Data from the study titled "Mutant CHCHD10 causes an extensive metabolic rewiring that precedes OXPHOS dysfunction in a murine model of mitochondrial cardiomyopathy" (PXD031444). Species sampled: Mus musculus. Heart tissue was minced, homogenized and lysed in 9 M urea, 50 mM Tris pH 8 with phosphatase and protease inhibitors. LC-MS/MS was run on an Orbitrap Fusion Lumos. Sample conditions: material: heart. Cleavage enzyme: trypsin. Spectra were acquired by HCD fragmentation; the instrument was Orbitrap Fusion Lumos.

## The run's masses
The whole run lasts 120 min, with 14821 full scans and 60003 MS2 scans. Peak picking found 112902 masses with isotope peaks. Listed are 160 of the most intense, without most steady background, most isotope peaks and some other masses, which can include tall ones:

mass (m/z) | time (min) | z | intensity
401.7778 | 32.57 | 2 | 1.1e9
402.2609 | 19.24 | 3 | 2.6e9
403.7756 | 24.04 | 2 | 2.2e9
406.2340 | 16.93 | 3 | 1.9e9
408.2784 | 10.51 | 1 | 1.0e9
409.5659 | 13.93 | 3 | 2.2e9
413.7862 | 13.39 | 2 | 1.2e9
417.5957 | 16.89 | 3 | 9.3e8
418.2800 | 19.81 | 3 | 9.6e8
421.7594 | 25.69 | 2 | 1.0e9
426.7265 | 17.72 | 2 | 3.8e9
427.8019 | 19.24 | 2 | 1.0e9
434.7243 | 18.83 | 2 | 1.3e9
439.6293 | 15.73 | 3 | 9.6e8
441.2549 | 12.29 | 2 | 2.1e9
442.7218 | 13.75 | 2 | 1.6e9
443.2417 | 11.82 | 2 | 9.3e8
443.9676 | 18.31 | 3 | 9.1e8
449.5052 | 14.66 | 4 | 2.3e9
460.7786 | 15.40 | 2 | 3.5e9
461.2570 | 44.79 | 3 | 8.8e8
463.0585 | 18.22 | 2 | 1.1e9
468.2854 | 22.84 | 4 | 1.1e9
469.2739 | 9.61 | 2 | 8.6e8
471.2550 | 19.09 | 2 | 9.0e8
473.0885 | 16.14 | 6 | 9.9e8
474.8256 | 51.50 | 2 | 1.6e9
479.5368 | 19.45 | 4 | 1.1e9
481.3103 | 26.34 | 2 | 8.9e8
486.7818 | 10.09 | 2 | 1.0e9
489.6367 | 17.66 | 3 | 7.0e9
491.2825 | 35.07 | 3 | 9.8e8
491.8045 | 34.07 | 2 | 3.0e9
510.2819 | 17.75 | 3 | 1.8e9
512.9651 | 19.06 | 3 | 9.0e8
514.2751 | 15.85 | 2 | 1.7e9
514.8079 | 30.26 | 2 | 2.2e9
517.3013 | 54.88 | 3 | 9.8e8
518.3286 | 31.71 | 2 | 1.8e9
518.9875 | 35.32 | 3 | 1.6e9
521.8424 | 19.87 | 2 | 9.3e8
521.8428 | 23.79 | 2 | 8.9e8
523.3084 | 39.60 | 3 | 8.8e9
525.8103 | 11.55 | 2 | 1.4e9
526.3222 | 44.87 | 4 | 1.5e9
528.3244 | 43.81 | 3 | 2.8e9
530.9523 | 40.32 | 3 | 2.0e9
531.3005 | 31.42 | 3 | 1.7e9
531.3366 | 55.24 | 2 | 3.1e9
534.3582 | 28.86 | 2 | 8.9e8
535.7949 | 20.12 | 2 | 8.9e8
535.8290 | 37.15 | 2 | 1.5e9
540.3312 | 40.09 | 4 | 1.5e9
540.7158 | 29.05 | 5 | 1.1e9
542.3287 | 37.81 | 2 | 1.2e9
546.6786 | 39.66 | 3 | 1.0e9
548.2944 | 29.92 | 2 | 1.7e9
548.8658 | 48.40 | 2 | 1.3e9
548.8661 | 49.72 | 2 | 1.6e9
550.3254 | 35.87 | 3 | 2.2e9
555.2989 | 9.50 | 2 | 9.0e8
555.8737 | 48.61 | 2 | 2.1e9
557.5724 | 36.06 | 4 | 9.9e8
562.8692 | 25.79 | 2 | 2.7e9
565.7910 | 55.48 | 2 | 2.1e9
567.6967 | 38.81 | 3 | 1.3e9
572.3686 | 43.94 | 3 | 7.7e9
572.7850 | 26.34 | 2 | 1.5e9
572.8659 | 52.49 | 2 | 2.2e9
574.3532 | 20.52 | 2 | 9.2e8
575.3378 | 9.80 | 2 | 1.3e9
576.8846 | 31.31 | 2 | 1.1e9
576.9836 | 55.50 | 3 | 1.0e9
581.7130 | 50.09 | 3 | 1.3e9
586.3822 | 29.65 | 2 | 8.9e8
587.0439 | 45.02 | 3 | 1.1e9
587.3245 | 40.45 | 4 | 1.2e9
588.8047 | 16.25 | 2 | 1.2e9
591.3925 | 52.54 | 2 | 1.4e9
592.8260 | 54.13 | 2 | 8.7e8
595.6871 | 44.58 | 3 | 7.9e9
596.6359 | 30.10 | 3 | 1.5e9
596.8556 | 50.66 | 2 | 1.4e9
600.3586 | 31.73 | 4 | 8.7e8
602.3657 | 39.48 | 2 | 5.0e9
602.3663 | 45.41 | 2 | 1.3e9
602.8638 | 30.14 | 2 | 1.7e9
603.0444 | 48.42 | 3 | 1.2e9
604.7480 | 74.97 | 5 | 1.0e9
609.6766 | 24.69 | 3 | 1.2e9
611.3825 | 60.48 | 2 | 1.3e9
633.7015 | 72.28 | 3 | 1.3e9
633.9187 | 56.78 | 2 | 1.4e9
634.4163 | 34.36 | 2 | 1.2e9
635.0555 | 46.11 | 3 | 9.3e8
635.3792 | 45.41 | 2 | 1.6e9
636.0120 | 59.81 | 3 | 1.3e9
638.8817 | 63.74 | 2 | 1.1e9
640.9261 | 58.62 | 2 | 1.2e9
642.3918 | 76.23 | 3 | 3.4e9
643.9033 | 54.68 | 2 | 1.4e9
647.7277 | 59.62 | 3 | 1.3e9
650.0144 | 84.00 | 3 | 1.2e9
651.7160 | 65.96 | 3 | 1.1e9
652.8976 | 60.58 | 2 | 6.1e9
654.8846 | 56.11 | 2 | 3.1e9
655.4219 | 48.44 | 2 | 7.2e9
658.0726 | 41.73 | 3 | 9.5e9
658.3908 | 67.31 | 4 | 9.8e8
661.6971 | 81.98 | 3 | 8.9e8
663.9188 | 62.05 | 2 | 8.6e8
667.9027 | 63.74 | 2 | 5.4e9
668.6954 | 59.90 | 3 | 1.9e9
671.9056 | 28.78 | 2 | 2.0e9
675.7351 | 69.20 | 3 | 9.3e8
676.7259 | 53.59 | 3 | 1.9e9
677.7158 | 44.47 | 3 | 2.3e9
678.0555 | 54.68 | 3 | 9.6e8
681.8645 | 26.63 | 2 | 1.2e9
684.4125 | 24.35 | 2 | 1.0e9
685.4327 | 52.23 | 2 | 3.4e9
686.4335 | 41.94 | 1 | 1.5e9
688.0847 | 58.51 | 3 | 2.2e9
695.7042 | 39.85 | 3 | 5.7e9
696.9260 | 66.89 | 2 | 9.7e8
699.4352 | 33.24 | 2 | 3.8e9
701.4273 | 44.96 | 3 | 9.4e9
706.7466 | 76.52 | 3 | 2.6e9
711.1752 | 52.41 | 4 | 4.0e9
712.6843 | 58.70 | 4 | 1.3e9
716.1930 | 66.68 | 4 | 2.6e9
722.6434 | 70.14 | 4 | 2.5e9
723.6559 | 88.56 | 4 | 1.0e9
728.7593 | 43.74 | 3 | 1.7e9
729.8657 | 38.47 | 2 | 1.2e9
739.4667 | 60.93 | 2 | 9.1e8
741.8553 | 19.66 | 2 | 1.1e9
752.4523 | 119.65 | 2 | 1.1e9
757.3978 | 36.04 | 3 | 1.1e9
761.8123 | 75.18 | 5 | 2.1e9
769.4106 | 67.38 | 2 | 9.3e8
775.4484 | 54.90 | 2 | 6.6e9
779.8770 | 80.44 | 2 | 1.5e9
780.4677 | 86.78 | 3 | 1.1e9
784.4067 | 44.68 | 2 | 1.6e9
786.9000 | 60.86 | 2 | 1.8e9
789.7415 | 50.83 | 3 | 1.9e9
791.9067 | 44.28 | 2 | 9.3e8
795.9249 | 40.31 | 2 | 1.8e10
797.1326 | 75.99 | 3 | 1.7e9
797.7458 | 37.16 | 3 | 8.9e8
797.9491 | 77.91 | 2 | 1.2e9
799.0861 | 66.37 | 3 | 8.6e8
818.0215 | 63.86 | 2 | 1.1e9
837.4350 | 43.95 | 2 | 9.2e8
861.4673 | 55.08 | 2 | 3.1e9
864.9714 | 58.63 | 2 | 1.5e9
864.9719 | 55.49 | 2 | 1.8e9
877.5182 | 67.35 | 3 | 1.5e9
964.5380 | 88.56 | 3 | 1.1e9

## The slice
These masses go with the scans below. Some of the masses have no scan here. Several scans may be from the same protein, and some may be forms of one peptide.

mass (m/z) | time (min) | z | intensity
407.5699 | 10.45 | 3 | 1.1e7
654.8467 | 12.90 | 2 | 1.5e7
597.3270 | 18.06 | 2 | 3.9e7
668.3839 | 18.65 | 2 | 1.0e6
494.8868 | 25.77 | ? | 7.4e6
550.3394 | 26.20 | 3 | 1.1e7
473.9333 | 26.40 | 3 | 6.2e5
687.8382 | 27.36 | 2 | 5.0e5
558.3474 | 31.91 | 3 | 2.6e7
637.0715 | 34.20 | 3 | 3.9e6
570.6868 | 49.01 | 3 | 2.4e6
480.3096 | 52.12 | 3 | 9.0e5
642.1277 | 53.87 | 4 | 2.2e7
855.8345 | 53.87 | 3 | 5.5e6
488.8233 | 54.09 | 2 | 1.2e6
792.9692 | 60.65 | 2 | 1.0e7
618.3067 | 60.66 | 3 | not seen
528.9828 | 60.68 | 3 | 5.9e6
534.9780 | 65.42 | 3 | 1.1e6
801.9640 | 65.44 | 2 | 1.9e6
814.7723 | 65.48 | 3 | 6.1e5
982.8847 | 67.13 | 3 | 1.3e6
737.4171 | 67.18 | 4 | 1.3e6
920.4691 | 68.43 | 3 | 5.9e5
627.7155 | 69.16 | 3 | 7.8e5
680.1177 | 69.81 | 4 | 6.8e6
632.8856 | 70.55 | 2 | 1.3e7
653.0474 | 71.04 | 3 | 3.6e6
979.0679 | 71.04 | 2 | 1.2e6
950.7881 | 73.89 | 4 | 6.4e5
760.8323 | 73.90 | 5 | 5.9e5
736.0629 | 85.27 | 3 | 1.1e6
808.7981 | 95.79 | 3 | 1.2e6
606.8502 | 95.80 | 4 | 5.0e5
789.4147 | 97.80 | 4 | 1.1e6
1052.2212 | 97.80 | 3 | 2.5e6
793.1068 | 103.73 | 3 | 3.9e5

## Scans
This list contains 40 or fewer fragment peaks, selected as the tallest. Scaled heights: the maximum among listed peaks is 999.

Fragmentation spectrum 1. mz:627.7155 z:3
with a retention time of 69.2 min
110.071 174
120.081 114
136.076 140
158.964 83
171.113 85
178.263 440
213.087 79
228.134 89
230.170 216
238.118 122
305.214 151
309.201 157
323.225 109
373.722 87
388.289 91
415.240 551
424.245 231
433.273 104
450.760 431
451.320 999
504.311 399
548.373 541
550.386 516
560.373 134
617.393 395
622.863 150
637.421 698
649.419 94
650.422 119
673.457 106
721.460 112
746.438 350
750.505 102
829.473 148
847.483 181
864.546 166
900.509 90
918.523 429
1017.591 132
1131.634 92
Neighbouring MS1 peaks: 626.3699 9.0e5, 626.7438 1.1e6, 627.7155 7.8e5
Peaks accounted for:
451.320: y1
637.421: y3
550.386: y2
918.523: b6
504.311: b2
617.393: b3
746.438: b4
847.483: b5
864.546: y5
305.214: whole tag
829.473: b5-H2O
1017.591: b7
433.273: b1
750.505: y4
1131.634: b8
900.509: b6-H2O
228.134: internal-NL
171.113: internal-AV
Candidates: {"[TMTpro]-QALETAVNLSVK[TMTpro]": 0.99}
From: Telomerase protein component 1 (Tep1, P97499)

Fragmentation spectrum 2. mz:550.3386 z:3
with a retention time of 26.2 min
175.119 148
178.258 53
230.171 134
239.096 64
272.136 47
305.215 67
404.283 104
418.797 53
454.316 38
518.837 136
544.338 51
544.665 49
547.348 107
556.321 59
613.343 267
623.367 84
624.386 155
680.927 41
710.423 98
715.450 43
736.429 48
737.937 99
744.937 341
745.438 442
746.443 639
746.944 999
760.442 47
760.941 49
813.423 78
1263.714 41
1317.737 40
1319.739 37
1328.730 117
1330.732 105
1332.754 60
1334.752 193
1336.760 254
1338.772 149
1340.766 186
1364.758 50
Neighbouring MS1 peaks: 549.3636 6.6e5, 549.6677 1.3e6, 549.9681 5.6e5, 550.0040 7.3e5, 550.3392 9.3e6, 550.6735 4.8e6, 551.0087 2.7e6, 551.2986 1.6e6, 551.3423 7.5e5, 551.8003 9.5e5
Peaks accounted for:
613.343: y6
624.386: b7^2+
175.119: y1
518.837: b4^2+
547.348: b5^2+
404.283: b1
623.367: y9^2+
813.423: y8
305.215: whole tag
556.321: y5
418.797: b2^2+
544.338: precursor-H2O^3+
544.665: precursor-NH3^3+
272.136: y2-NH3
680.927: b8^2+
454.316: b3^2+
Candidates: {"[TMTpro]-VK[TMTpro]AEGPGLNR": 0.99}
From: Filamin-A (Flna, Q8BTM8)

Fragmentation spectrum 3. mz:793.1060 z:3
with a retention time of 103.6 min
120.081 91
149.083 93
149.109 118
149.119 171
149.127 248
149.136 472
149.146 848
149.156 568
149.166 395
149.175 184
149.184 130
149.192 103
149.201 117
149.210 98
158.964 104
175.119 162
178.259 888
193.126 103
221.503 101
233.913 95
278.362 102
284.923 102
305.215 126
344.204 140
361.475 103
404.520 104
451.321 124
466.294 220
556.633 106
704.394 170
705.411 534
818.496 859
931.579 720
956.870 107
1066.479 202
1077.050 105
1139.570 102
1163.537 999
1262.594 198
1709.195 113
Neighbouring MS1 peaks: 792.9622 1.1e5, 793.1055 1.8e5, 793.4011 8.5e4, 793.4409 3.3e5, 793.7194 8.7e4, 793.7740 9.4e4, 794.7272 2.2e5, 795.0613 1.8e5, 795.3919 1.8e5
Peaks accounted for:
1163.537: y10
818.496: b5
931.579: b6
705.411: b4
1066.479: y9
704.394: y6
175.119: y1
305.215: whole tag
Candidates: {"[TMTpro]-EITGLLLAVPSC[Carbamidomethyl]DISLTDR": 0.90}
From: KN motif and ankyrin repeat domain-containing protein 2 (Kank2, Q8BX02)

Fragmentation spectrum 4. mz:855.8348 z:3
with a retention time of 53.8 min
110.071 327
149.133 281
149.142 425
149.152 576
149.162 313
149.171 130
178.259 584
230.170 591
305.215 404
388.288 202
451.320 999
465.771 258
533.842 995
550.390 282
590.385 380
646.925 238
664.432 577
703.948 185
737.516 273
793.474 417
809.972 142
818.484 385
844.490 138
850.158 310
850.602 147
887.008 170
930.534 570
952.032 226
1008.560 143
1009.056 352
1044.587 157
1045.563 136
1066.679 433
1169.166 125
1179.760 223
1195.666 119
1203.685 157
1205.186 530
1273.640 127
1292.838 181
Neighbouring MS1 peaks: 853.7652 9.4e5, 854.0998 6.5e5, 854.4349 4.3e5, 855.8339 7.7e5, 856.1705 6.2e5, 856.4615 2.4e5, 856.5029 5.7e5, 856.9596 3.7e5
Peaks accounted for:
451.320: y1
533.842: b4^2+
664.432: y3
930.534: y5
1066.679: b4
793.474: y4
305.215: whole tag
818.484: b9^2+
590.385: b5^2+
110.071: Imm-H
850.158: precursor-NH3^3+
550.390: y2
737.516: b1
465.771: y5^2+
646.925: b6^2+
1179.760: b5
703.948: b7^2+
1292.838: b6
887.008: b10^2+
850.602: b2
1008.560: b12^2+
809.972: b9-NH3^2+
1045.563: y6
1273.640: y8
Candidates: {"[TMTpro]-K[TMTpro]LTDIINNDHENVK[TMTpro]": 0.99}
From: Glycerol-3-phosphate dehydrogenase 1-like protein (Gpd1l, Q3ULJ0)

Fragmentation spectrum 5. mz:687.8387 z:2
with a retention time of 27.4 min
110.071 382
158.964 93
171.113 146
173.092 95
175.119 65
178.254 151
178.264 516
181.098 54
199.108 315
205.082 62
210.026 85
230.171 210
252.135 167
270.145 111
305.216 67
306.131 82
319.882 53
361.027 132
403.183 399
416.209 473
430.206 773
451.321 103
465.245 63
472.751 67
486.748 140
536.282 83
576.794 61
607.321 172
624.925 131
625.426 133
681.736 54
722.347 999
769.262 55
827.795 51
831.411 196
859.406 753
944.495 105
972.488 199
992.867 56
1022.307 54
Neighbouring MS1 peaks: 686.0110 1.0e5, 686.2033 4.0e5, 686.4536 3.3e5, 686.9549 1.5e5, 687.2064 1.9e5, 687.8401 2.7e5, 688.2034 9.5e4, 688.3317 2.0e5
Peaks accounted for:
722.347: b4
430.206: b5^2+
859.406: b5
403.183: y4
110.071: Imm-H
199.108: internal-PT
972.488: b6
831.411: a5
607.321: b3
252.135: internal-PTA-H2O
171.113: internal-PT-CO
486.748: b6^2+
270.145: internal-PTA
944.495: a6
173.092: internal-TA
536.282: b2
306.131: y3
305.216: whole tag
465.245: b1
205.082: y2
576.794: b8-H2O^2+
181.098: internal-PT-H2O
Candidates: {"[TMTpro]-C[Carbamidomethyl]AADHLPTAD": 0.99}
From: Formylglycine-generating enzyme (Sumf1, Q8R0F3)

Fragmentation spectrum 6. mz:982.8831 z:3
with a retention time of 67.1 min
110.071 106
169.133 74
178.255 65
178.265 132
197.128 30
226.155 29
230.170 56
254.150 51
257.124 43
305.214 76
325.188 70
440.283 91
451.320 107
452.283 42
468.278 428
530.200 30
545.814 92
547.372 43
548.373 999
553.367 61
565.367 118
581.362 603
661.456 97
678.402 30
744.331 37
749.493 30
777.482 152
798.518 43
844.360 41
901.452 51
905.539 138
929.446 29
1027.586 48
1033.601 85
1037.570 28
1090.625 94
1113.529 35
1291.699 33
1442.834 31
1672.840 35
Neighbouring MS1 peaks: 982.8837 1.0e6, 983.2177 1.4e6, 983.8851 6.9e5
Peaks accounted for:
548.373: y2
581.362: b2
468.278: b1
777.482: b4
905.539: b5
451.320: y1
110.071: Imm-H
661.456: y3
1090.625: b7
440.283: a1
1033.601: b6
305.214: whole tag
169.133: internal-PV-CO
325.188: internal-PVQ
553.367: a2
254.150: internal-GPV
1027.586: y7
798.518: y4
257.124: internal-QQ
1291.699: y9
1442.834: b11
197.128: internal-PV
749.493: a4
Candidates: {"[TMTpro]-YIPVQQGPVGVNVTYGGDHIPK[TMTpro]": 0.99}
From: Filamin-A (Flna, Q8BTM8)

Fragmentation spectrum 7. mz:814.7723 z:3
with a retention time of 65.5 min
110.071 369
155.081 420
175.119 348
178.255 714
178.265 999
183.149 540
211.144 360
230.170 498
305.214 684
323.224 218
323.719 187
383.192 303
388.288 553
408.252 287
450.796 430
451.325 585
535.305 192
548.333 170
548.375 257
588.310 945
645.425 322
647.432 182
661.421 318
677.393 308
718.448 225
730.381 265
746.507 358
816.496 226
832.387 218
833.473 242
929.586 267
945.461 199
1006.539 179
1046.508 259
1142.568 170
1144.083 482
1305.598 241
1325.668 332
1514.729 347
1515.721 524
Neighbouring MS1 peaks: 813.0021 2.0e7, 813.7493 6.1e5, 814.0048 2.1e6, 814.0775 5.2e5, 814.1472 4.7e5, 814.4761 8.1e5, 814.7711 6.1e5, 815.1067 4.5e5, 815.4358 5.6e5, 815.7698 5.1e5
Peaks accounted for:
588.310: y5
305.214: whole tag
1515.721: y13 isotope
155.081: b2
175.119: y1
1514.729: y13
661.421: internal-IDK[TMTpro]
383.192: b4
408.252: b5^2+
1046.508: y9
832.387: y7
945.461: y8
Candidates: {"PGIDK[TMTpro]LPIEETLEDSPQTR": 0.99}
From: DCC-interacting protein 13-alpha (Appl1, Q8K3H0)

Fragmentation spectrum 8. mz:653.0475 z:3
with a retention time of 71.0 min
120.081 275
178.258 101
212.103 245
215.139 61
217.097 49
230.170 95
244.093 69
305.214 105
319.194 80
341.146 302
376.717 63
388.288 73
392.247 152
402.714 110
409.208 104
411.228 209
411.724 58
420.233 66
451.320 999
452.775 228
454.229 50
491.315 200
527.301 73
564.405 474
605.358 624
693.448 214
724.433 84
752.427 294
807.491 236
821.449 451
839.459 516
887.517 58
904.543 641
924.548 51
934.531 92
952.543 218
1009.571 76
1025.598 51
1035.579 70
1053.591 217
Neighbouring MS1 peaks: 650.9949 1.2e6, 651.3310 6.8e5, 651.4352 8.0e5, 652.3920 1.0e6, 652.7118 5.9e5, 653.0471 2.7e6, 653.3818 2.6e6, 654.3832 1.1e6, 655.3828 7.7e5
Peaks accounted for:
451.320: y1
904.543: y5
605.358: b3
839.459: b5
564.405: y2
821.449: b5-H2O
341.146: internal-PNE
752.427: b4
120.081: Imm-F
212.103: internal-PN
807.491: y4
452.775: y5^2+
952.543: b6
1053.591: b7
693.448: y3
491.315: b2
392.247: b1
305.214: whole tag
934.531: b6-H2O
724.433: a4
1035.579: b7-H2O
244.093: internal-NE
215.139: internal-LT
887.517: y5-NH3
924.548: a6
1025.598: a7
454.229: internal-PNEI
Candidates: {"[TMTpro]-SVNFSLTPNEIK[TMTpro]": 0.99}
From: Microtubule-associated protein 1B (Map1b, P14873)

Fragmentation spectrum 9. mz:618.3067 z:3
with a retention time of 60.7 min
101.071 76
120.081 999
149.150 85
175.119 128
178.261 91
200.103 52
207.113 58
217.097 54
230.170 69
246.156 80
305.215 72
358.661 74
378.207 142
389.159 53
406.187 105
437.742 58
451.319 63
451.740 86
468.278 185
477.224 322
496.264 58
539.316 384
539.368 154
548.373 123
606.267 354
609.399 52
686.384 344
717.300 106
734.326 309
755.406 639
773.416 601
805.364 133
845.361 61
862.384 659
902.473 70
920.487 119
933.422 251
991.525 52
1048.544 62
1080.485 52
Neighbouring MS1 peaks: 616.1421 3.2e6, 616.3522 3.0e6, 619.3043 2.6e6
Peaks accounted for:
120.081: Imm-F
862.384: y8
755.406: b4-H2O
773.416: b4
539.316: b2
606.267: y5
686.384: b3
477.224: y4
734.326: y6
933.422: y9
468.278: b1
805.364: y7
175.119: y1
920.487: b5
717.300: y6-NH3
406.187: y3
246.156: y2
101.071: Imm-Q
358.661: y6-H2O^2+
305.215: whole tag
902.473: b5-H2O
1048.544: b7
845.361: y8-NH3
389.159: y3-NH3
1080.485: y10
200.103: internal-AQ
991.525: b6
Candidates: {"[TMTpro]-YAFSFAGAQEAC[Carbamidomethyl]AR": 0.99}
From: Brevican core protein (Bcan, Q61361)

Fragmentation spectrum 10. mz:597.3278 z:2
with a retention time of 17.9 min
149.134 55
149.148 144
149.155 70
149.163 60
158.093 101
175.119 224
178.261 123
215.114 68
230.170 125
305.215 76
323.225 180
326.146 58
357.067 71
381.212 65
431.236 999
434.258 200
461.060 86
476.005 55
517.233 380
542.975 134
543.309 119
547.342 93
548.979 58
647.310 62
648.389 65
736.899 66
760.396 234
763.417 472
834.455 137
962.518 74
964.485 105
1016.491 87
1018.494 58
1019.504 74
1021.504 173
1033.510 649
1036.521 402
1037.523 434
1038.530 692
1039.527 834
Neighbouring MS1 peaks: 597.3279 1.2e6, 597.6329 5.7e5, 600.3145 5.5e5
Peaks accounted for:
431.236: y4
763.417: b4
760.396: y7
175.119: y1
434.258: b1
834.455: b5
158.093: y1-NH3
547.342: b2
305.215: whole tag
962.518: b6
215.114: y2-NH3
648.389: b3
647.310: y6
Candidates: {"[TMTpro]-ELTDAQGR": 0.99}
From: Enoyl-CoA hydratase domain-containing protein 3, mitochondrial (Echdc3, Q9D7J9)

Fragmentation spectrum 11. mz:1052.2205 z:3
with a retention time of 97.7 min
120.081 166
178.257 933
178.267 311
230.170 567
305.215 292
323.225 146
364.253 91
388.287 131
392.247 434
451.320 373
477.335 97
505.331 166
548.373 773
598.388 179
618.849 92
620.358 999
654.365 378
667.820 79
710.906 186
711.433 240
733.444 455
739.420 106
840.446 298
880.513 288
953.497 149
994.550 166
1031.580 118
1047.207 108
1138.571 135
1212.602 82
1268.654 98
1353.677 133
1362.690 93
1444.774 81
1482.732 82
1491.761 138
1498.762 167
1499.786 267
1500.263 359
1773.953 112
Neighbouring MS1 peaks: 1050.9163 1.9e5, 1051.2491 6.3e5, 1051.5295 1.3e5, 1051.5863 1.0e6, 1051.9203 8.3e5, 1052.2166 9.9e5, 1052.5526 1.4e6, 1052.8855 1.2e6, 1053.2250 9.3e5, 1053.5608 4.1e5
Peaks accounted for:
620.358: b3
733.444: b4
392.247: b1
451.320: y1
305.215: whole tag
880.513: b5
598.388: y2
505.331: b2
120.081: Imm-F
994.550: b6
477.335: a2
364.253: a1
1444.774: y9
Candidates: {"[TMTpro]-SLDLFNC[Carbamidomethyl]EVTNLNAYRENVFK[TMTpro]": 0.90}
From: Acidic leucine-rich nuclear phosphoprotein 32 family member A (Anp32a, O35381)

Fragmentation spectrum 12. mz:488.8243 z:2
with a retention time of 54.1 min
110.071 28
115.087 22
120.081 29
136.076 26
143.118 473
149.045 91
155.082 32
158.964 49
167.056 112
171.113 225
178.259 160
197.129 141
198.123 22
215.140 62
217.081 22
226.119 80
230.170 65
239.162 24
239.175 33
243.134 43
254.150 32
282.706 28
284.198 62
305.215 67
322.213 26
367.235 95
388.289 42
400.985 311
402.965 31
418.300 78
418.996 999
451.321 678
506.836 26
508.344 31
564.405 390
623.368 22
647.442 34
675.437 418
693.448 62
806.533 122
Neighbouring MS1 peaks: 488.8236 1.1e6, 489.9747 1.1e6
Peaks accounted for: no assignments
Candidates: not identified

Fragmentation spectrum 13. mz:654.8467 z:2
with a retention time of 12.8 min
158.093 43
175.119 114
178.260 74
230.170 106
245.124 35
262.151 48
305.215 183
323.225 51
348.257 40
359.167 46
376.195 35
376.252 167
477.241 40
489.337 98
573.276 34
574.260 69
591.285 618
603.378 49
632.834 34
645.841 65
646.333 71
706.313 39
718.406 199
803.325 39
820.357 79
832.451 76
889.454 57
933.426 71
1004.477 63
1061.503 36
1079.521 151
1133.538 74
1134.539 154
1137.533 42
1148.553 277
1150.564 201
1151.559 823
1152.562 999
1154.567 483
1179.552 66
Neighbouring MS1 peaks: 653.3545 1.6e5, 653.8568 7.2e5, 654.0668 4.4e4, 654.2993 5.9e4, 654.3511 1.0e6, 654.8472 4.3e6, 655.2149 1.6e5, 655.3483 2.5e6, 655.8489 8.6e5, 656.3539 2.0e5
Peaks accounted for:
591.285: y5
718.406: b4
305.215: whole tag
376.252: b1
175.119: y1
489.337: b2
820.357: y7
832.451: b5
646.333: precursor-NH3^2+
574.260: y5-NH3
645.841: precursor-H2O^2+
603.378: b3
262.151: y2
359.167: y3-NH3
158.093: y1-NH3
348.257: a1
477.241: y4
706.313: y6
803.325: y7-NH3
245.124: y2-NH3
376.195: y3
573.276: y5-H2O
Candidates: {"[TMTpro]-AINDNTNSR": 0.99}
From: Transmembrane emp24 domain-containing protein 2 (Tmed2, Q9R0Q3)

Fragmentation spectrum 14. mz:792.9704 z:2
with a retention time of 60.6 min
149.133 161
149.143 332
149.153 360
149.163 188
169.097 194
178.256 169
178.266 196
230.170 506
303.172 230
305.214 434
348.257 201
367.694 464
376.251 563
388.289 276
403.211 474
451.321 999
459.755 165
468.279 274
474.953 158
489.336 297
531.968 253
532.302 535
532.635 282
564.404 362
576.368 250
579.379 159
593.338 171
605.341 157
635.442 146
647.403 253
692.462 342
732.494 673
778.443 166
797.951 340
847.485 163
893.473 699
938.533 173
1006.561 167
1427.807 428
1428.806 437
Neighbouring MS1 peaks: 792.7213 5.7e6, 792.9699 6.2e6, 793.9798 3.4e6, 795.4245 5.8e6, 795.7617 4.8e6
Peaks accounted for:
451.321: y1
893.473: b6
376.251: b1
305.214: whole tag
692.462: y3
489.336: b2
647.403: b4
576.368: b3
348.257: a1
938.533: y5
1006.561: b7
778.443: b5
579.379: y2
605.341: y8^2+
Candidates: {"[TMTpro]-ALSAMDLQK[TMTpro]": 0.99}
From: Charged multivesicular body protein 1a (Chmp1a, Q921W0)

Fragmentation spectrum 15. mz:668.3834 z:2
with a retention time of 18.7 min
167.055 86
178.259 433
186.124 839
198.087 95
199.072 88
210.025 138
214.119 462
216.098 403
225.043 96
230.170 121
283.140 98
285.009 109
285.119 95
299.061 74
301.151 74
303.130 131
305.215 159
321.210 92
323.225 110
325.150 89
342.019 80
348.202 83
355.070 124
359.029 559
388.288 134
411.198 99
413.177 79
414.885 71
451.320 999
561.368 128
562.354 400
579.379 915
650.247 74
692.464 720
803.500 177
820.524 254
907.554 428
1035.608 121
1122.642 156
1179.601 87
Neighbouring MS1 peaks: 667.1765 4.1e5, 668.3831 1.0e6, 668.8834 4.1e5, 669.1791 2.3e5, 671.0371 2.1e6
Peaks accounted for:
451.320: y1
579.379: y2
186.124: a2
692.464: y3
214.119: b2
907.554: y5
216.098: internal-SQ
562.354: y2-NH3
820.524: y4
803.500: y4-NH3
305.215: whole tag
1122.642: y7
303.130: internal-SQS
561.368: y2-H2O
1035.608: y6
411.198: b4-H2O
283.140: b3-H2O
285.119: internal-SQS-H2O
198.087: internal-SQ-H2O
301.151: b3
Candidates: {"NVSQSQLQK[TMTpro]": 0.99}
From: Poly(A) RNA polymerase, mitochondrial (Mtpap, Q9D0D3)

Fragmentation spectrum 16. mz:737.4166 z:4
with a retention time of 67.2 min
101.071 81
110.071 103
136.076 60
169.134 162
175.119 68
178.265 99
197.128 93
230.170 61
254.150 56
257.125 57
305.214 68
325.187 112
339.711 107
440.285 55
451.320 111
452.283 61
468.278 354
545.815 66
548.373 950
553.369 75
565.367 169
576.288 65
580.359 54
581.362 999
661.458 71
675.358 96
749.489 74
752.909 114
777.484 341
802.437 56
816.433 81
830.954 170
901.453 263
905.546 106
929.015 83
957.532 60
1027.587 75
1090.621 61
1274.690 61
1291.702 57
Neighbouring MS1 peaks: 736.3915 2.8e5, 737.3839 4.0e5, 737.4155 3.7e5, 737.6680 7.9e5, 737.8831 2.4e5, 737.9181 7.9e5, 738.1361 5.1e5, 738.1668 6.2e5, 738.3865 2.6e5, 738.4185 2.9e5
Same neutral mass as scan 6, in a different charge state and at about the same time. Shared peaks include scan 6's b4, b5, b7, y1, y2, y3, y7 and y9.
Peaks accounted for:
581.362: b2
548.373: y2
468.278: b1
777.484: b4
830.954: y13^2+
169.134: internal-PV-CO
752.909: y11^2+
325.187: internal-PVQ
451.320: y1
905.546: b5
110.071: Imm-H
197.128: internal-PV
929.015: y15^2+
101.071: Imm-Q
553.369: a2
1027.587: y7
749.489: a4
661.458: y3
305.214: whole tag
1090.621: b7
136.076: Imm-Y
957.532: y16^2+
257.125: internal-QQ
1291.702: y9
802.437: y12^2+
254.150: internal-GPV
440.285: a1
Candidates: {"[TMTpro]-YIPVQQGPVGVNVTYGGDHIPK[TMTpro]": 0.99}
From: Filamin-A (Flna, Q8BTM8)
Likely also present: [TMTpro]-FIPPNYHTPPYLTAEPEVTYHR/4 at m/z 737.38, with y1 175.119, b2 565.367, y4 576.288, y5 675.358, y7 901.453, b8 1274.690

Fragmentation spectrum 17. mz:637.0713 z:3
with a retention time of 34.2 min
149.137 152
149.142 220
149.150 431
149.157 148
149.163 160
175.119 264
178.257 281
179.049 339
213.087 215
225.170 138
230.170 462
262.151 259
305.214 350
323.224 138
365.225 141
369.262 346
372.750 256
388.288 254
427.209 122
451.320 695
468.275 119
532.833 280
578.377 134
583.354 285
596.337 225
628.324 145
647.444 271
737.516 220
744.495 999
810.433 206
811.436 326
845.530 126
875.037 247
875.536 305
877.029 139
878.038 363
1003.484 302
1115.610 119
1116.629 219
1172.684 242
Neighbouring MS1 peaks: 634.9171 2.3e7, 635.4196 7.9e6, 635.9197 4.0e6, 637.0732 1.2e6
Peaks accounted for:
744.495: y4
451.320: y1
305.214: whole tag
369.262: b1^2+
583.354: b5^2+
532.833: b4^2+
647.444: y3
372.750: y4^2+
1172.684: y8
737.516: b1
Candidates: {"[TMTpro]-K[TMTpro]PTETPPVK[TMTpro]": 0.99}
From: Transforming acidic coiled-coil-containing protein 2 (Tacc2, Q9JJG0)

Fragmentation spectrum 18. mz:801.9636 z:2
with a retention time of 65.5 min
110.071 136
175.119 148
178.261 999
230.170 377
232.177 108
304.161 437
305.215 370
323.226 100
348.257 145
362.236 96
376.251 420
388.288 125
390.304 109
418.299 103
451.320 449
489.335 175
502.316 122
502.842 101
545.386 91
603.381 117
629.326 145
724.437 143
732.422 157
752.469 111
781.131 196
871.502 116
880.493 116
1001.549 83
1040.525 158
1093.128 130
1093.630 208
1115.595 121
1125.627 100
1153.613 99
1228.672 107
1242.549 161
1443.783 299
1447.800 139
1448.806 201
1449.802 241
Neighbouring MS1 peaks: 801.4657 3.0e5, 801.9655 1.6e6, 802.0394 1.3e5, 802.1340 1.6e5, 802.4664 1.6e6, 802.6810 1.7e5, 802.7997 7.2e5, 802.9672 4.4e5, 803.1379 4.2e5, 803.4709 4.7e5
Peaks accounted for:
451.320: y1
376.251: b1
305.215: whole tag
489.335: b2
732.422: b4
348.257: a1
724.437: y3
603.381: b3
871.502: y4
Candidates: {"[TMTpro]-AINEFC[Carbamidomethyl]LK[TMTpro]": 0.99}
From: Proton-coupled zinc antiporter SLC30A9, mitochondrial (Slc30a9, Q5IRJ6)

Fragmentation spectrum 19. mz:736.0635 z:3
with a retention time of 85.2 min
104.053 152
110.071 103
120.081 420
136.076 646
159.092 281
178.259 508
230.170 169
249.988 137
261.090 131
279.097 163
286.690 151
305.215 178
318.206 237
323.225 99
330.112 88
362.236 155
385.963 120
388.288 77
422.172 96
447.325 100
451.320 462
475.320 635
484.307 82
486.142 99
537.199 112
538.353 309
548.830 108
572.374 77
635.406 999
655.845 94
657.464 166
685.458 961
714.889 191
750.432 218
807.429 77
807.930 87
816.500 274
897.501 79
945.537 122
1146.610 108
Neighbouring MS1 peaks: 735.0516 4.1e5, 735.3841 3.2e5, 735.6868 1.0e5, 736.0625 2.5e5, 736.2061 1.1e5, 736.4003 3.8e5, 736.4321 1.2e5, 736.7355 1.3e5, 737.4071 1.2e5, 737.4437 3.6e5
Peaks accounted for:
635.406: y3
685.458: b4
136.076: Imm-Y
475.320: b2
451.320: y1
120.081: Imm-F
538.353: y2
816.500: b5
318.206: y3^2+
750.432: y4
305.215: whole tag
657.464: a4
362.236: b1
104.053: Imm-M
261.090: internal-ME
945.537: b6
1146.610: b8
447.325: a2
897.501: y5
572.374: b3
Candidates: {"[TMTpro]-GLPIMESNYFDPSK[TMTpro]": 0.99}
From: NADH dehydrogenase [ubiquinone] 1 beta subcomplex subunit 11, mitochondrial (Ndufb11, O09111)

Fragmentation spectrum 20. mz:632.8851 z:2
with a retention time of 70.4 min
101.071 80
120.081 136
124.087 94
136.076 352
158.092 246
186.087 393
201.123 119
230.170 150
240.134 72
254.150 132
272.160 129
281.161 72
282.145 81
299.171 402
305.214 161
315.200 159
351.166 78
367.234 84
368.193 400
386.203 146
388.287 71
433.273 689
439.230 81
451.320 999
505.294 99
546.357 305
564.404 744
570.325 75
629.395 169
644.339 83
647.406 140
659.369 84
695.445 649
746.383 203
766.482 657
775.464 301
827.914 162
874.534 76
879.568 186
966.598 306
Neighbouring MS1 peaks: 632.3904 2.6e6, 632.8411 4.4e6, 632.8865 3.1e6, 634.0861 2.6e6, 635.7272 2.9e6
Peaks accounted for:
451.320: y1
564.404: y2
766.482: y4
695.445: y3
299.171: b3
368.193: b4-H2O
186.087: b2
966.598: y6
158.092: a2
879.568: y5
305.214: whole tag
386.203: b4
254.150: internal-ALS-H2O
272.160: internal-ALS
201.123: internal-LS
282.145: b3-NH3
570.325: b6
281.161: b3-H2O
Candidates: {"NALSLAMLK[TMTpro]": 0.99}
From: Enoyl-CoA hydratase domain-containing protein 3, mitochondrial (Echdc3, Q9D7J9)

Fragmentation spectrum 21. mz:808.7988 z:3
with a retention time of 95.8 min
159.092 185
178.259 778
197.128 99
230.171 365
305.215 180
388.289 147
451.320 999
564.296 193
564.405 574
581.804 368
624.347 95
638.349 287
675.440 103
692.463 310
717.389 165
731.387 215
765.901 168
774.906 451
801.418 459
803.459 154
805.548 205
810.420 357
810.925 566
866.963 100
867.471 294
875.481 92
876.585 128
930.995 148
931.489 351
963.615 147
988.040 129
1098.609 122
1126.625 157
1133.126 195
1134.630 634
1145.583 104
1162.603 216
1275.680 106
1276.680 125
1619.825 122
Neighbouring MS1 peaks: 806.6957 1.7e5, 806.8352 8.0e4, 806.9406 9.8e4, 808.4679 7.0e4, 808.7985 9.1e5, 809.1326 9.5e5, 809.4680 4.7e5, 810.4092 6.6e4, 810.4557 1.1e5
Peaks accounted for:
451.320: y1
564.405: y2
810.925: b12^2+ isotope
801.418: b12-H2O^2+
774.906: b11^2+
581.804: b8^2+
810.420: b12^2+
692.463: y3
638.349: b9^2+
1162.603: b8
731.387: b10^2+
805.548: y4
564.296: b3
159.092: Imm-W
305.215: whole tag
765.901: b11-H2O^2+
930.995: b14^2+
963.615: y6
876.585: y5
1276.680: b9 isotope
1619.825: b12
1275.680: b9
1145.583: b8-NH3
675.440: y3-NH3
866.963: b13^2+
Candidates: {"[TMTpro]-SGDREALELWSALQLK[TMTpro]": 0.99}
From: Ketosamine-3-kinase (Fn3krp, Q8K274)

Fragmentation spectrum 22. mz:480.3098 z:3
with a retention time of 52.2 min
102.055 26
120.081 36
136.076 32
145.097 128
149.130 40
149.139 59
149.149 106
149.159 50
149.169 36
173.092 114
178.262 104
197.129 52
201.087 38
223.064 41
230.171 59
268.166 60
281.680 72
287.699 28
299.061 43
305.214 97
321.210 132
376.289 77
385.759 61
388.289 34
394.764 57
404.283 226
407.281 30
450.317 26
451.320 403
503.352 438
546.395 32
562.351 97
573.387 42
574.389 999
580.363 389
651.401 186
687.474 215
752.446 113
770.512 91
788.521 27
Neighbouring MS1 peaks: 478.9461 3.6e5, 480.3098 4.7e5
Peaks accounted for:
574.389: b3
503.352: b2
451.320: y1
580.363: y2
404.283: b1
687.474: b4
651.401: y3
145.097: internal-TA-CO
173.092: internal-TA
752.446: y4
305.214: whole tag
562.351: y2-H2O
770.512: b5-H2O
376.289: a1
281.680: y2-H2O^2+
201.087: internal-AE
546.395: a3
788.521: b5
102.055: Imm-E
Candidates: {"[TMTpro]-VVAITAEK[TMTpro]": 0.99}
From: Serine/threonine-protein phosphatase CPPED1 (Cpped1, Q8BFS6)

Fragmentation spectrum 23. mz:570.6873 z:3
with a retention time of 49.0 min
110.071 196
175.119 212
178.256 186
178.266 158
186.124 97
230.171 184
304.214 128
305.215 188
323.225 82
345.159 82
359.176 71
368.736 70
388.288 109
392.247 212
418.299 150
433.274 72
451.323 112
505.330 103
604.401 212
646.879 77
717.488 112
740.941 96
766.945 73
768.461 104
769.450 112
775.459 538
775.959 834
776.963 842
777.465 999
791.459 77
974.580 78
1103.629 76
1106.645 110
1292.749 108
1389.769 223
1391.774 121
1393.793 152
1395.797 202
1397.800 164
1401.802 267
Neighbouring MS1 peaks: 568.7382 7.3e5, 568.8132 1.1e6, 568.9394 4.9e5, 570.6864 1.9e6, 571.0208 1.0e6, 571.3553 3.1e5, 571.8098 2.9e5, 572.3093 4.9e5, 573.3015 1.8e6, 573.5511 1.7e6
Peaks accounted for:
604.401: b3
175.119: y1
305.215: whole tag
418.299: b1
304.214: y2^2+
717.488: b4
1106.645: y6
1292.749: y8
768.461: b8^2+
505.330: b2
974.580: b6
646.879: y8^2+
1103.629: b7
368.736: y3^2+
Candidates: {"[TMTpro]-LSVLQEEK[TMTpro]R": 0.80, "[TMTpro]-ISVLQEEK[TMTpro]R": 0.20}
I/L variants: identical fragment masses.
From: KN motif and ankyrin repeat domain-containing protein 2 (Kank2, Q8BX02) (or a close relative)

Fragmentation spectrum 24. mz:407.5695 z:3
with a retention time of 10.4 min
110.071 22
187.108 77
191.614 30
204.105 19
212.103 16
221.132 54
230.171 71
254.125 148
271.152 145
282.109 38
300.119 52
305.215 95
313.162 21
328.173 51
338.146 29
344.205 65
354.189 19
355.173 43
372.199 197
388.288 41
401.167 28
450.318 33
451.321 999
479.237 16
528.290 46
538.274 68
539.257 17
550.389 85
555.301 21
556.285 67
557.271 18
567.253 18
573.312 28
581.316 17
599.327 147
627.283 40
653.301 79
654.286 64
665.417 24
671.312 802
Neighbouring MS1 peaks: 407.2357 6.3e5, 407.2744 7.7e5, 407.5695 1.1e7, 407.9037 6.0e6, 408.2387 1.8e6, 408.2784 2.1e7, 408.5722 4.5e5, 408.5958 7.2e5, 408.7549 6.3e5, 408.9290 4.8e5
Peaks accounted for:
451.321: y1
671.312: b6
372.199: b3
254.125: b2-NH3
271.152: b2
305.215: whole tag
550.389: y2
653.301: b6-H2O
538.274: b5-H2O
556.285: b5
344.205: a3
654.286: b6-NH3
300.119: internal-PSD
528.290: a5
355.173: b3-NH3
282.109: internal-PSD-H2O
401.167: internal-TPSD
665.417: y3
354.189: b3-H2O
539.257: b5-NH3
Candidates: {"NRTPSDVK[TMTpro]": 0.99}
From: Acidic leucine-rich nuclear phosphoprotein 32 family member A (Anp32a, O35381) (or a close relative)

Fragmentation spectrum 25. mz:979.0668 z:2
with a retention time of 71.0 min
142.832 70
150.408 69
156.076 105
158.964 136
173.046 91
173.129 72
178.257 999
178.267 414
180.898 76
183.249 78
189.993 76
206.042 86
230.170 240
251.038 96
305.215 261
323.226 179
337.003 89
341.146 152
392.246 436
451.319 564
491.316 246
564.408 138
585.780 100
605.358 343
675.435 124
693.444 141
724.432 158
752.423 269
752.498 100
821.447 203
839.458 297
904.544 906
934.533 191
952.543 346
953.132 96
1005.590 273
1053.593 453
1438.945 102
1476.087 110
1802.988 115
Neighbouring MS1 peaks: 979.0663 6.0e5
Same neutral mass as scan 8, in a different charge state and at about the same time. Recurring here: that scan's b4, b5, b6, b7, y1, y2, y3 and y5.
Peaks accounted for:
904.544: y5
451.319: y1
1053.593: b7
392.246: b1
952.543: b6
605.358: b3
839.458: b5
1005.590: y6
752.423: b4
305.215: whole tag
491.316: b2
821.447: b5-H2O
934.533: b6-H2O
724.432: a4
341.146: internal-PNE
693.444: y3
564.408: y2
675.435: y3-H2O
Candidates: {"[TMTpro]-SVNFSLTPNEIK[TMTpro]": 0.99}
From: Microtubule-associated protein 1B (Map1b, P14873)

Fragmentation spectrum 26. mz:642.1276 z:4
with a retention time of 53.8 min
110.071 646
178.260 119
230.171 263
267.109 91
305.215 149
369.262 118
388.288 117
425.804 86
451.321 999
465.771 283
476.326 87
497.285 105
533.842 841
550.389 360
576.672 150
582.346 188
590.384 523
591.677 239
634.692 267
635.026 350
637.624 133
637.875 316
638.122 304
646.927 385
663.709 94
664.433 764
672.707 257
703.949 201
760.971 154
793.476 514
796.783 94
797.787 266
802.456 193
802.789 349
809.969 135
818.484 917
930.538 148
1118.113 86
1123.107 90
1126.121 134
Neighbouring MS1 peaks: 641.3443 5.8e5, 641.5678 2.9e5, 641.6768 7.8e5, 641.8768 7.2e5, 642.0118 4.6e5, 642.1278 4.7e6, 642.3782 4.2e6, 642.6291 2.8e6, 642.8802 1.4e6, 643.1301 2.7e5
The same neutral mass as scan 4, at another charge and at about the same time. Shared peaks include scan 4's b7^2+, b9^2+, y1, y2, y3, y4, y5 and y5^2+.
Peaks accounted for:
451.321: y1
818.484: b9^2+
533.842: b4^2+
664.433: y3
110.071: Imm-H
590.384: b5^2+
793.476: y4
646.927: b6^2+
550.389: y2
635.026: b11^3+ isotope
637.875: precursor-NH3^4+
638.122: precursor-NH3^4+ isotope
465.771: y5^2+
634.692: b11^3+
672.707: b12^3+
591.677: b10^3+
703.949: b7^2+
760.971: b8^2+
305.215: whole tag
930.538: y5
809.969: b9-NH3^2+
637.624: precursor-H2O^4+
369.262: b1^2+
267.109: internal-HE
476.326: b3^2+
425.804: b2^2+
Candidates: {"[TMTpro]-K[TMTpro]LTDIINNDHENVK[TMTpro]": 0.99}
From: Glycerol-3-phosphate dehydrogenase 1-like protein (Gpd1l, Q3ULJ0)

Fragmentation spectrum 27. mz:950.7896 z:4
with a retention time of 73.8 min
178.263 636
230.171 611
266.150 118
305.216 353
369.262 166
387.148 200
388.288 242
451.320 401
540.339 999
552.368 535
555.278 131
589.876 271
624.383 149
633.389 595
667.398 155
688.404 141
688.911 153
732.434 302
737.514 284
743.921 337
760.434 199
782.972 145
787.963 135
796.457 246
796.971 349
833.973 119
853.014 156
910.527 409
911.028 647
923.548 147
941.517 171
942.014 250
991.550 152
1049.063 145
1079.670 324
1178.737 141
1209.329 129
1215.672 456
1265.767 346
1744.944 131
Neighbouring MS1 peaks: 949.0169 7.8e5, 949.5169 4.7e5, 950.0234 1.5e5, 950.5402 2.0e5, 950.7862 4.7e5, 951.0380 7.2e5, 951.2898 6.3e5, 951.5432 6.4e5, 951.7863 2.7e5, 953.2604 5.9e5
Peaks accounted for:
540.339: b5^2+
911.028: b12^2+ isotope
633.389: b7^2+
552.368: y2
910.527: b12^2+
451.320: y1
305.216: whole tag
1265.767: b7
1079.670: b5
732.434: b9^2+
737.514: b1
589.876: b6^2+
942.014: y11^2+ isotope
796.457: b10^2+
760.434: y8^2+
941.517: y11^2+
369.262: b1^2+
853.014: b11^2+
667.398: y3
688.911: y6^2+ isotope
624.383: b7-H2O^2+
688.404: y6^2+
1178.737: b6
787.963: b10-NH3^2+
555.278: internal-PTQID
833.973: y9^2+
Candidates: {"[TMTpro]-K[TMTpro]LGGDVSPTQIDVSQFGSFK[TMTpro]EDTK[TMTpro]": 0.99}
From: Microtubule-associated protein 1B (Map1b, P14873)

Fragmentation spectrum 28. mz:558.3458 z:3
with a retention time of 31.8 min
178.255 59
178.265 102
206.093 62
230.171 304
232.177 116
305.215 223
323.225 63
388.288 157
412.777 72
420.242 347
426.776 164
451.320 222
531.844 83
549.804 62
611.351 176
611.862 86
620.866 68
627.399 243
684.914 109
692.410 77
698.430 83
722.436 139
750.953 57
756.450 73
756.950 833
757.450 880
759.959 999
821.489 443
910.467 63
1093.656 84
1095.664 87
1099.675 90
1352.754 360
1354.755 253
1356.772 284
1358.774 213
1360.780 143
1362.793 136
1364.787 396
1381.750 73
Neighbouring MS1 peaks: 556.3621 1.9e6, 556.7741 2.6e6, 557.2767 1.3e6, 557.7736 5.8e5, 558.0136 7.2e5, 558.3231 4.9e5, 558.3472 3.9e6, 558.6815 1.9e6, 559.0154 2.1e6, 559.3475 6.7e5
Peaks accounted for:
821.489: y5
420.242: b1
627.399: y6^2+
305.215: whole tag
451.320: y1
426.776: b2^2+
611.862: b6^2+
Candidates: {"[TMTpro]-DK[TMTpro]GQQGK[TMTpro]": 0.30}
From: Pituitary homeobox 2 (Pitx2, P97474), if the peptide is right

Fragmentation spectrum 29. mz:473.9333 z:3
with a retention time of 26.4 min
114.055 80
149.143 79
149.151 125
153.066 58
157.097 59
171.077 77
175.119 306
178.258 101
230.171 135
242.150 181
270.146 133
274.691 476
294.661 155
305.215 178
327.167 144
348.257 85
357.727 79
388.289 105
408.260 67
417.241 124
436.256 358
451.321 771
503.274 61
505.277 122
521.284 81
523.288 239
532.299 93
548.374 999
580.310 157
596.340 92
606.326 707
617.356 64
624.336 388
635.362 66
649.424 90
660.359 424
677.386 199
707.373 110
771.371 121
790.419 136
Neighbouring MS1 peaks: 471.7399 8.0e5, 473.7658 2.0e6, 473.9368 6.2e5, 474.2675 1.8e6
Peaks accounted for:
548.374: y2
451.321: y1
606.326: b3-H2O
274.691: y2^2+
624.336: b3
436.256: b1
523.288: b2
305.215: whole tag
505.277: b2-H2O
771.371: b4
707.373: b4-CH4SO
596.340: a3
649.424: y3
408.260: a1
Candidates: {"[TMTpro]-MSTM[Oxidation]TPK[TMTpro]": 0.99}
From: Transmembrane emp24 domain-containing protein 2 (Tmed2, Q9R0Q3)

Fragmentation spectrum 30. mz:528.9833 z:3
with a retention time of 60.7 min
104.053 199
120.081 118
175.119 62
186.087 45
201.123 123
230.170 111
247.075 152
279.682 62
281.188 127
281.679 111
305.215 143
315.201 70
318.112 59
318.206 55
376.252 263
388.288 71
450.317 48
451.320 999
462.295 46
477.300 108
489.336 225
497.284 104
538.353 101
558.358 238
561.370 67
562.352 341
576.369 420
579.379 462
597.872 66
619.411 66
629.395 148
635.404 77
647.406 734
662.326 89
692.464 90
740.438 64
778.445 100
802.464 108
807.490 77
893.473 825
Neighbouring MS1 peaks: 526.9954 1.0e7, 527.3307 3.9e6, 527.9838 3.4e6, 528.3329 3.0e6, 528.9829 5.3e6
The same neutral mass as scan 14, in a different charge state and at about the same time. The peaks in common include scan 14's b2, b3, b4, b5, b6, y1, y2 and y3.
Peaks accounted for:
451.320: y1
893.473: b6
647.406: b4
579.379: y2
576.369: b3
562.352: y2-NH3
376.252: b1
558.358: b3-H2O
489.336: b2
104.053: Imm-M
247.075: internal-MD
629.395: b4-H2O
305.215: whole tag
201.123: internal-LS
281.679: y2-NH3^2+
778.445: b5
692.464: y3
807.490: y4
561.370: y2-H2O
619.411: a4
318.112: internal-AMD
Candidates: {"[TMTpro]-ALSAMDLQK[TMTpro]": 0.99}
From: Charged multivesicular body protein 1a (Chmp1a, Q921W0)

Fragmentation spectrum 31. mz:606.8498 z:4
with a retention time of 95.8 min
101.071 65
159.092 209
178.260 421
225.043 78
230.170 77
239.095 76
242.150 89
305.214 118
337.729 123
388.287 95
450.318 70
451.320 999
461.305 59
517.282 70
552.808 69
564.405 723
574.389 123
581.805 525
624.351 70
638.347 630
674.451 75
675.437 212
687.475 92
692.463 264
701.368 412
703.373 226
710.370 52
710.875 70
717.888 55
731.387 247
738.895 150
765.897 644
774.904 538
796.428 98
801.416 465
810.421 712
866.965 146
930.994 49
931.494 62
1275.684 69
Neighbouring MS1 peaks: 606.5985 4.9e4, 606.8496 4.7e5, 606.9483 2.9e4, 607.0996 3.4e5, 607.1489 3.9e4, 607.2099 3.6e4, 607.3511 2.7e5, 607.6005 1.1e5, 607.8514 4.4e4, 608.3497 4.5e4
Same neutral mass as scan 21, in a different charge state and at about the same time. Recurring here: that scan's b10^2+, b11^2+, b12^2+, b13^2+, b14^2+, y1, y2 and y3.
Peaks accounted for:
451.320: y1
564.405: y2
810.421: b12^2+
765.897: b11-H2O^2+
638.347: b9^2+
774.904: b11^2+
581.805: b8^2+
801.416: b12-H2O^2+
692.463: y3
731.387: b10^2+
703.373: b4-NH3
675.437: y3-NH3
159.092: Imm-W
866.965: b13^2+
305.214: whole tag
242.150: internal-LQ
674.451: y3-H2O
517.282: b7^2+
1275.684: b9
101.071: Imm-Q
931.494: b14^2+ isotope
930.994: b14^2+
Candidates: {"[TMTpro]-SGDREALELWSALQLK[TMTpro]": 0.99}
From: Ketosamine-3-kinase (Fn3krp, Q8K274)

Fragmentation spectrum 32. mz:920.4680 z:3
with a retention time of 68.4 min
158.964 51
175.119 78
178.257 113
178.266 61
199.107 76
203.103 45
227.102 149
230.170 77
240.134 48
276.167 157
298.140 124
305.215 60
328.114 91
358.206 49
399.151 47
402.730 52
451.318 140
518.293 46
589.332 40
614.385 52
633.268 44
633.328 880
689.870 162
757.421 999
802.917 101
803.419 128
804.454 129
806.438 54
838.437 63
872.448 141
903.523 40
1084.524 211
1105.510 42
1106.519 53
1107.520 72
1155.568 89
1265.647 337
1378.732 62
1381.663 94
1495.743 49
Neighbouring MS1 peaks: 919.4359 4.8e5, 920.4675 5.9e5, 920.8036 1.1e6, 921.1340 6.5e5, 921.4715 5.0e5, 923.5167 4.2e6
Peaks accounted for:
757.421: y7
633.328: b8^2+
1265.647: b8
1084.524: y10
689.870: b9^2+
276.167: y2
227.102: internal-PE
872.448: y8
803.419: b11^2+ isotope
298.140: internal-PEA
802.917: b11^2+
1381.663: y13
328.114: internal-PDD
1155.568: y11
175.119: y1
199.107: internal-PE-CO
838.437: b12^2+
1378.732: b9
305.215: whole tag
1106.519: y20^2+
240.134: internal-PAA
399.151: internal-APDD
518.293: y4
589.332: y5
Candidates: {"[TMTpro]-SRSELC[Carbamidomethyl]LDLPEAPDDPAALETR": 0.99}
From: KN motif and ankyrin repeat domain-containing protein 2 (Kank2, Q8BX02)

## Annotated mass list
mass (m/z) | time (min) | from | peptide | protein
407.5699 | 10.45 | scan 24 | NRTPSDVK[TMTpro] | Anp32a (or a close relative)
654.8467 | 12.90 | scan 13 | [TMTpro]-AINDNTNSR | Tmed2
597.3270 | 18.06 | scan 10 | [TMTpro]-ELTDAQGR | Echdc3
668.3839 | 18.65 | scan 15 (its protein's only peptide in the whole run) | NVSQSQLQK[TMTpro] | Mtpap (rests on one peptide)
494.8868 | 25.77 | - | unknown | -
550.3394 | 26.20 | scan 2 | [TMTpro]-VK[TMTpro]AEGPGLNR | Flna
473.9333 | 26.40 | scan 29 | [TMTpro]-MSTM[Oxidation]TPK[TMTpro] | Tmed2
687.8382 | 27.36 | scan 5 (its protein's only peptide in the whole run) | [TMTpro]-C[Carbamidomethyl]AADHLPTAD | Sumf1 (rests on one peptide)
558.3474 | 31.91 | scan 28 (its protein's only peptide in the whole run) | [TMTpro]-DK[TMTpro]GQQGK[TMTpro] (only a guess) | Pitx2, if the peptide is right (rests on one peptide)
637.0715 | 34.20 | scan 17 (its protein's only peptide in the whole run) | [TMTpro]-K[TMTpro]PTETPPVK[TMTpro] | Tacc2 (rests on one peptide)
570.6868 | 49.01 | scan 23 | [TMTpro]-LSVLQEEK[TMTpro]R (I or L uncertain) | Kank2 (or a close relative)
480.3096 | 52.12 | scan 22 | [TMTpro]-VVAITAEK[TMTpro] | Cpped1
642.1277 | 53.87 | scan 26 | [TMTpro]-K[TMTpro]LTDIINNDHENVK[TMTpro] | Gpd1l
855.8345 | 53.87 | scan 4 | [TMTpro]-K[TMTpro]LTDIINNDHENVK[TMTpro] | Gpd1l
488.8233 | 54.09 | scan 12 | unknown | -
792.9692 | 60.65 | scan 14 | [TMTpro]-ALSAMDLQK[TMTpro] | Chmp1a
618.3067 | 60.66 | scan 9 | [TMTpro]-YAFSFAGAQEAC[Carbamidomethyl]AR | Bcan
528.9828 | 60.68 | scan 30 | [TMTpro]-ALSAMDLQK[TMTpro] | Chmp1a
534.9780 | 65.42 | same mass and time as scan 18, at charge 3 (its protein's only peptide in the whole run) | [TMTpro]-AINEFC[Carbamidomethyl]LK[TMTpro] | Slc30a9 (rests on one peptide)
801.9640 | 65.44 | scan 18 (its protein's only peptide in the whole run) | [TMTpro]-AINEFC[Carbamidomethyl]LK[TMTpro] | Slc30a9 (rests on one peptide)
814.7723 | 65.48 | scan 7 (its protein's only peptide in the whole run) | PGIDK[TMTpro]LPIEETLEDSPQTR | Appl1 (rests on one peptide)
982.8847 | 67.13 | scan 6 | [TMTpro]-YIPVQQGPVGVNVTYGGDHIPK[TMTpro] | Flna
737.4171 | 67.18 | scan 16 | [TMTpro]-YIPVQQGPVGVNVTYGGDHIPK[TMTpro] | Flna
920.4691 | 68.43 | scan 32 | [TMTpro]-SRSELC[Carbamidomethyl]LDLPEAPDDPAALETR | Kank2
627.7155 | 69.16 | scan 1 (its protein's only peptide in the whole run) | [TMTpro]-QALETAVNLSVK[TMTpro] | Tep1 (rests on one peptide)
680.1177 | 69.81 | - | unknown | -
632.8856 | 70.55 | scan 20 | NALSLAMLK[TMTpro] | Echdc3
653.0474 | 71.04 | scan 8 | [TMTpro]-SVNFSLTPNEIK[TMTpro] | Map1b
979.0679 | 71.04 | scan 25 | [TMTpro]-SVNFSLTPNEIK[TMTpro] | Map1b
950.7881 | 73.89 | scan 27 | [TMTpro]-K[TMTpro]LGGDVSPTQIDVSQFGSFK[TMTpro]EDTK[TMTpro] | Map1b
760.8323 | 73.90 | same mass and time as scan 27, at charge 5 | [TMTpro]-K[TMTpro]LGGDVSPTQIDVSQFGSFK[TMTpro]EDTK[TMTpro] | Map1b
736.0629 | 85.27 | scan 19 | [TMTpro]-GLPIMESNYFDPSK[TMTpro] | Ndufb11
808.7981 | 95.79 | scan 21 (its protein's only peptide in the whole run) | [TMTpro]-SGDREALELWSALQLK[TMTpro] | Fn3krp (rests on one peptide)
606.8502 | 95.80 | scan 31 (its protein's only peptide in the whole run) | [TMTpro]-SGDREALELWSALQLK[TMTpro] | Fn3krp (rests on one peptide)
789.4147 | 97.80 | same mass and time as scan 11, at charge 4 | [TMTpro]-SLDLFNC[Carbamidomethyl]EVTNLNAYRENVFK[TMTpro] | Anp32a
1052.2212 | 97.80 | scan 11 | [TMTpro]-SLDLFNC[Carbamidomethyl]EVTNLNAYRENVFK[TMTpro] | Anp32a
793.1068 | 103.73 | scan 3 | [TMTpro]-EITGLLLAVPSC[Carbamidomethyl]DISLTDR | Kank2

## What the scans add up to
- Scans 2, 6 and 16: 2 peptides of Filamin-A (Flna, Q8BTM8). These scans cover residues 875-884 and 937-958 of its 2647 residues.
- Scans 3, 23 and 32: 3 peptides of KN motif and ankyrin repeat domain-containing protein 2 (Kank2, Q8BX02). These scans cover residues 218-226, 246-267 and 778-796 of its 843 residues. 1 of the peptides could also come from a close relative.
- Scans 8, 25 and 27: 2 peptides of Microtubule-associated protein 1B (Map1b, P14873). These scans cover residues 1271-1282 and 1491-1514 of its 2464 residues.
- Scans 10 and 20: 2 peptides of Enoyl-CoA hydratase domain-containing protein 3, mitochondrial (Echdc3, Q9D7J9). These scans cover residues 68-76 and 111-118 of its 300 residues.
- Scans 11 and 24: 2 peptides of Acidic leucine-rich nuclear phosphoprotein 32 family member A (Anp32a, O35381). These scans cover residues 13-20 and 117-137 of its 247 residues. 1 of the peptides could also come from a close relative.
- Scans 13 and 29: 2 peptides of Transmembrane emp24 domain-containing protein 2 (Tmed2, Q9R0Q3). These scans cover residues 98-104 and 160-168 of its 201 residues.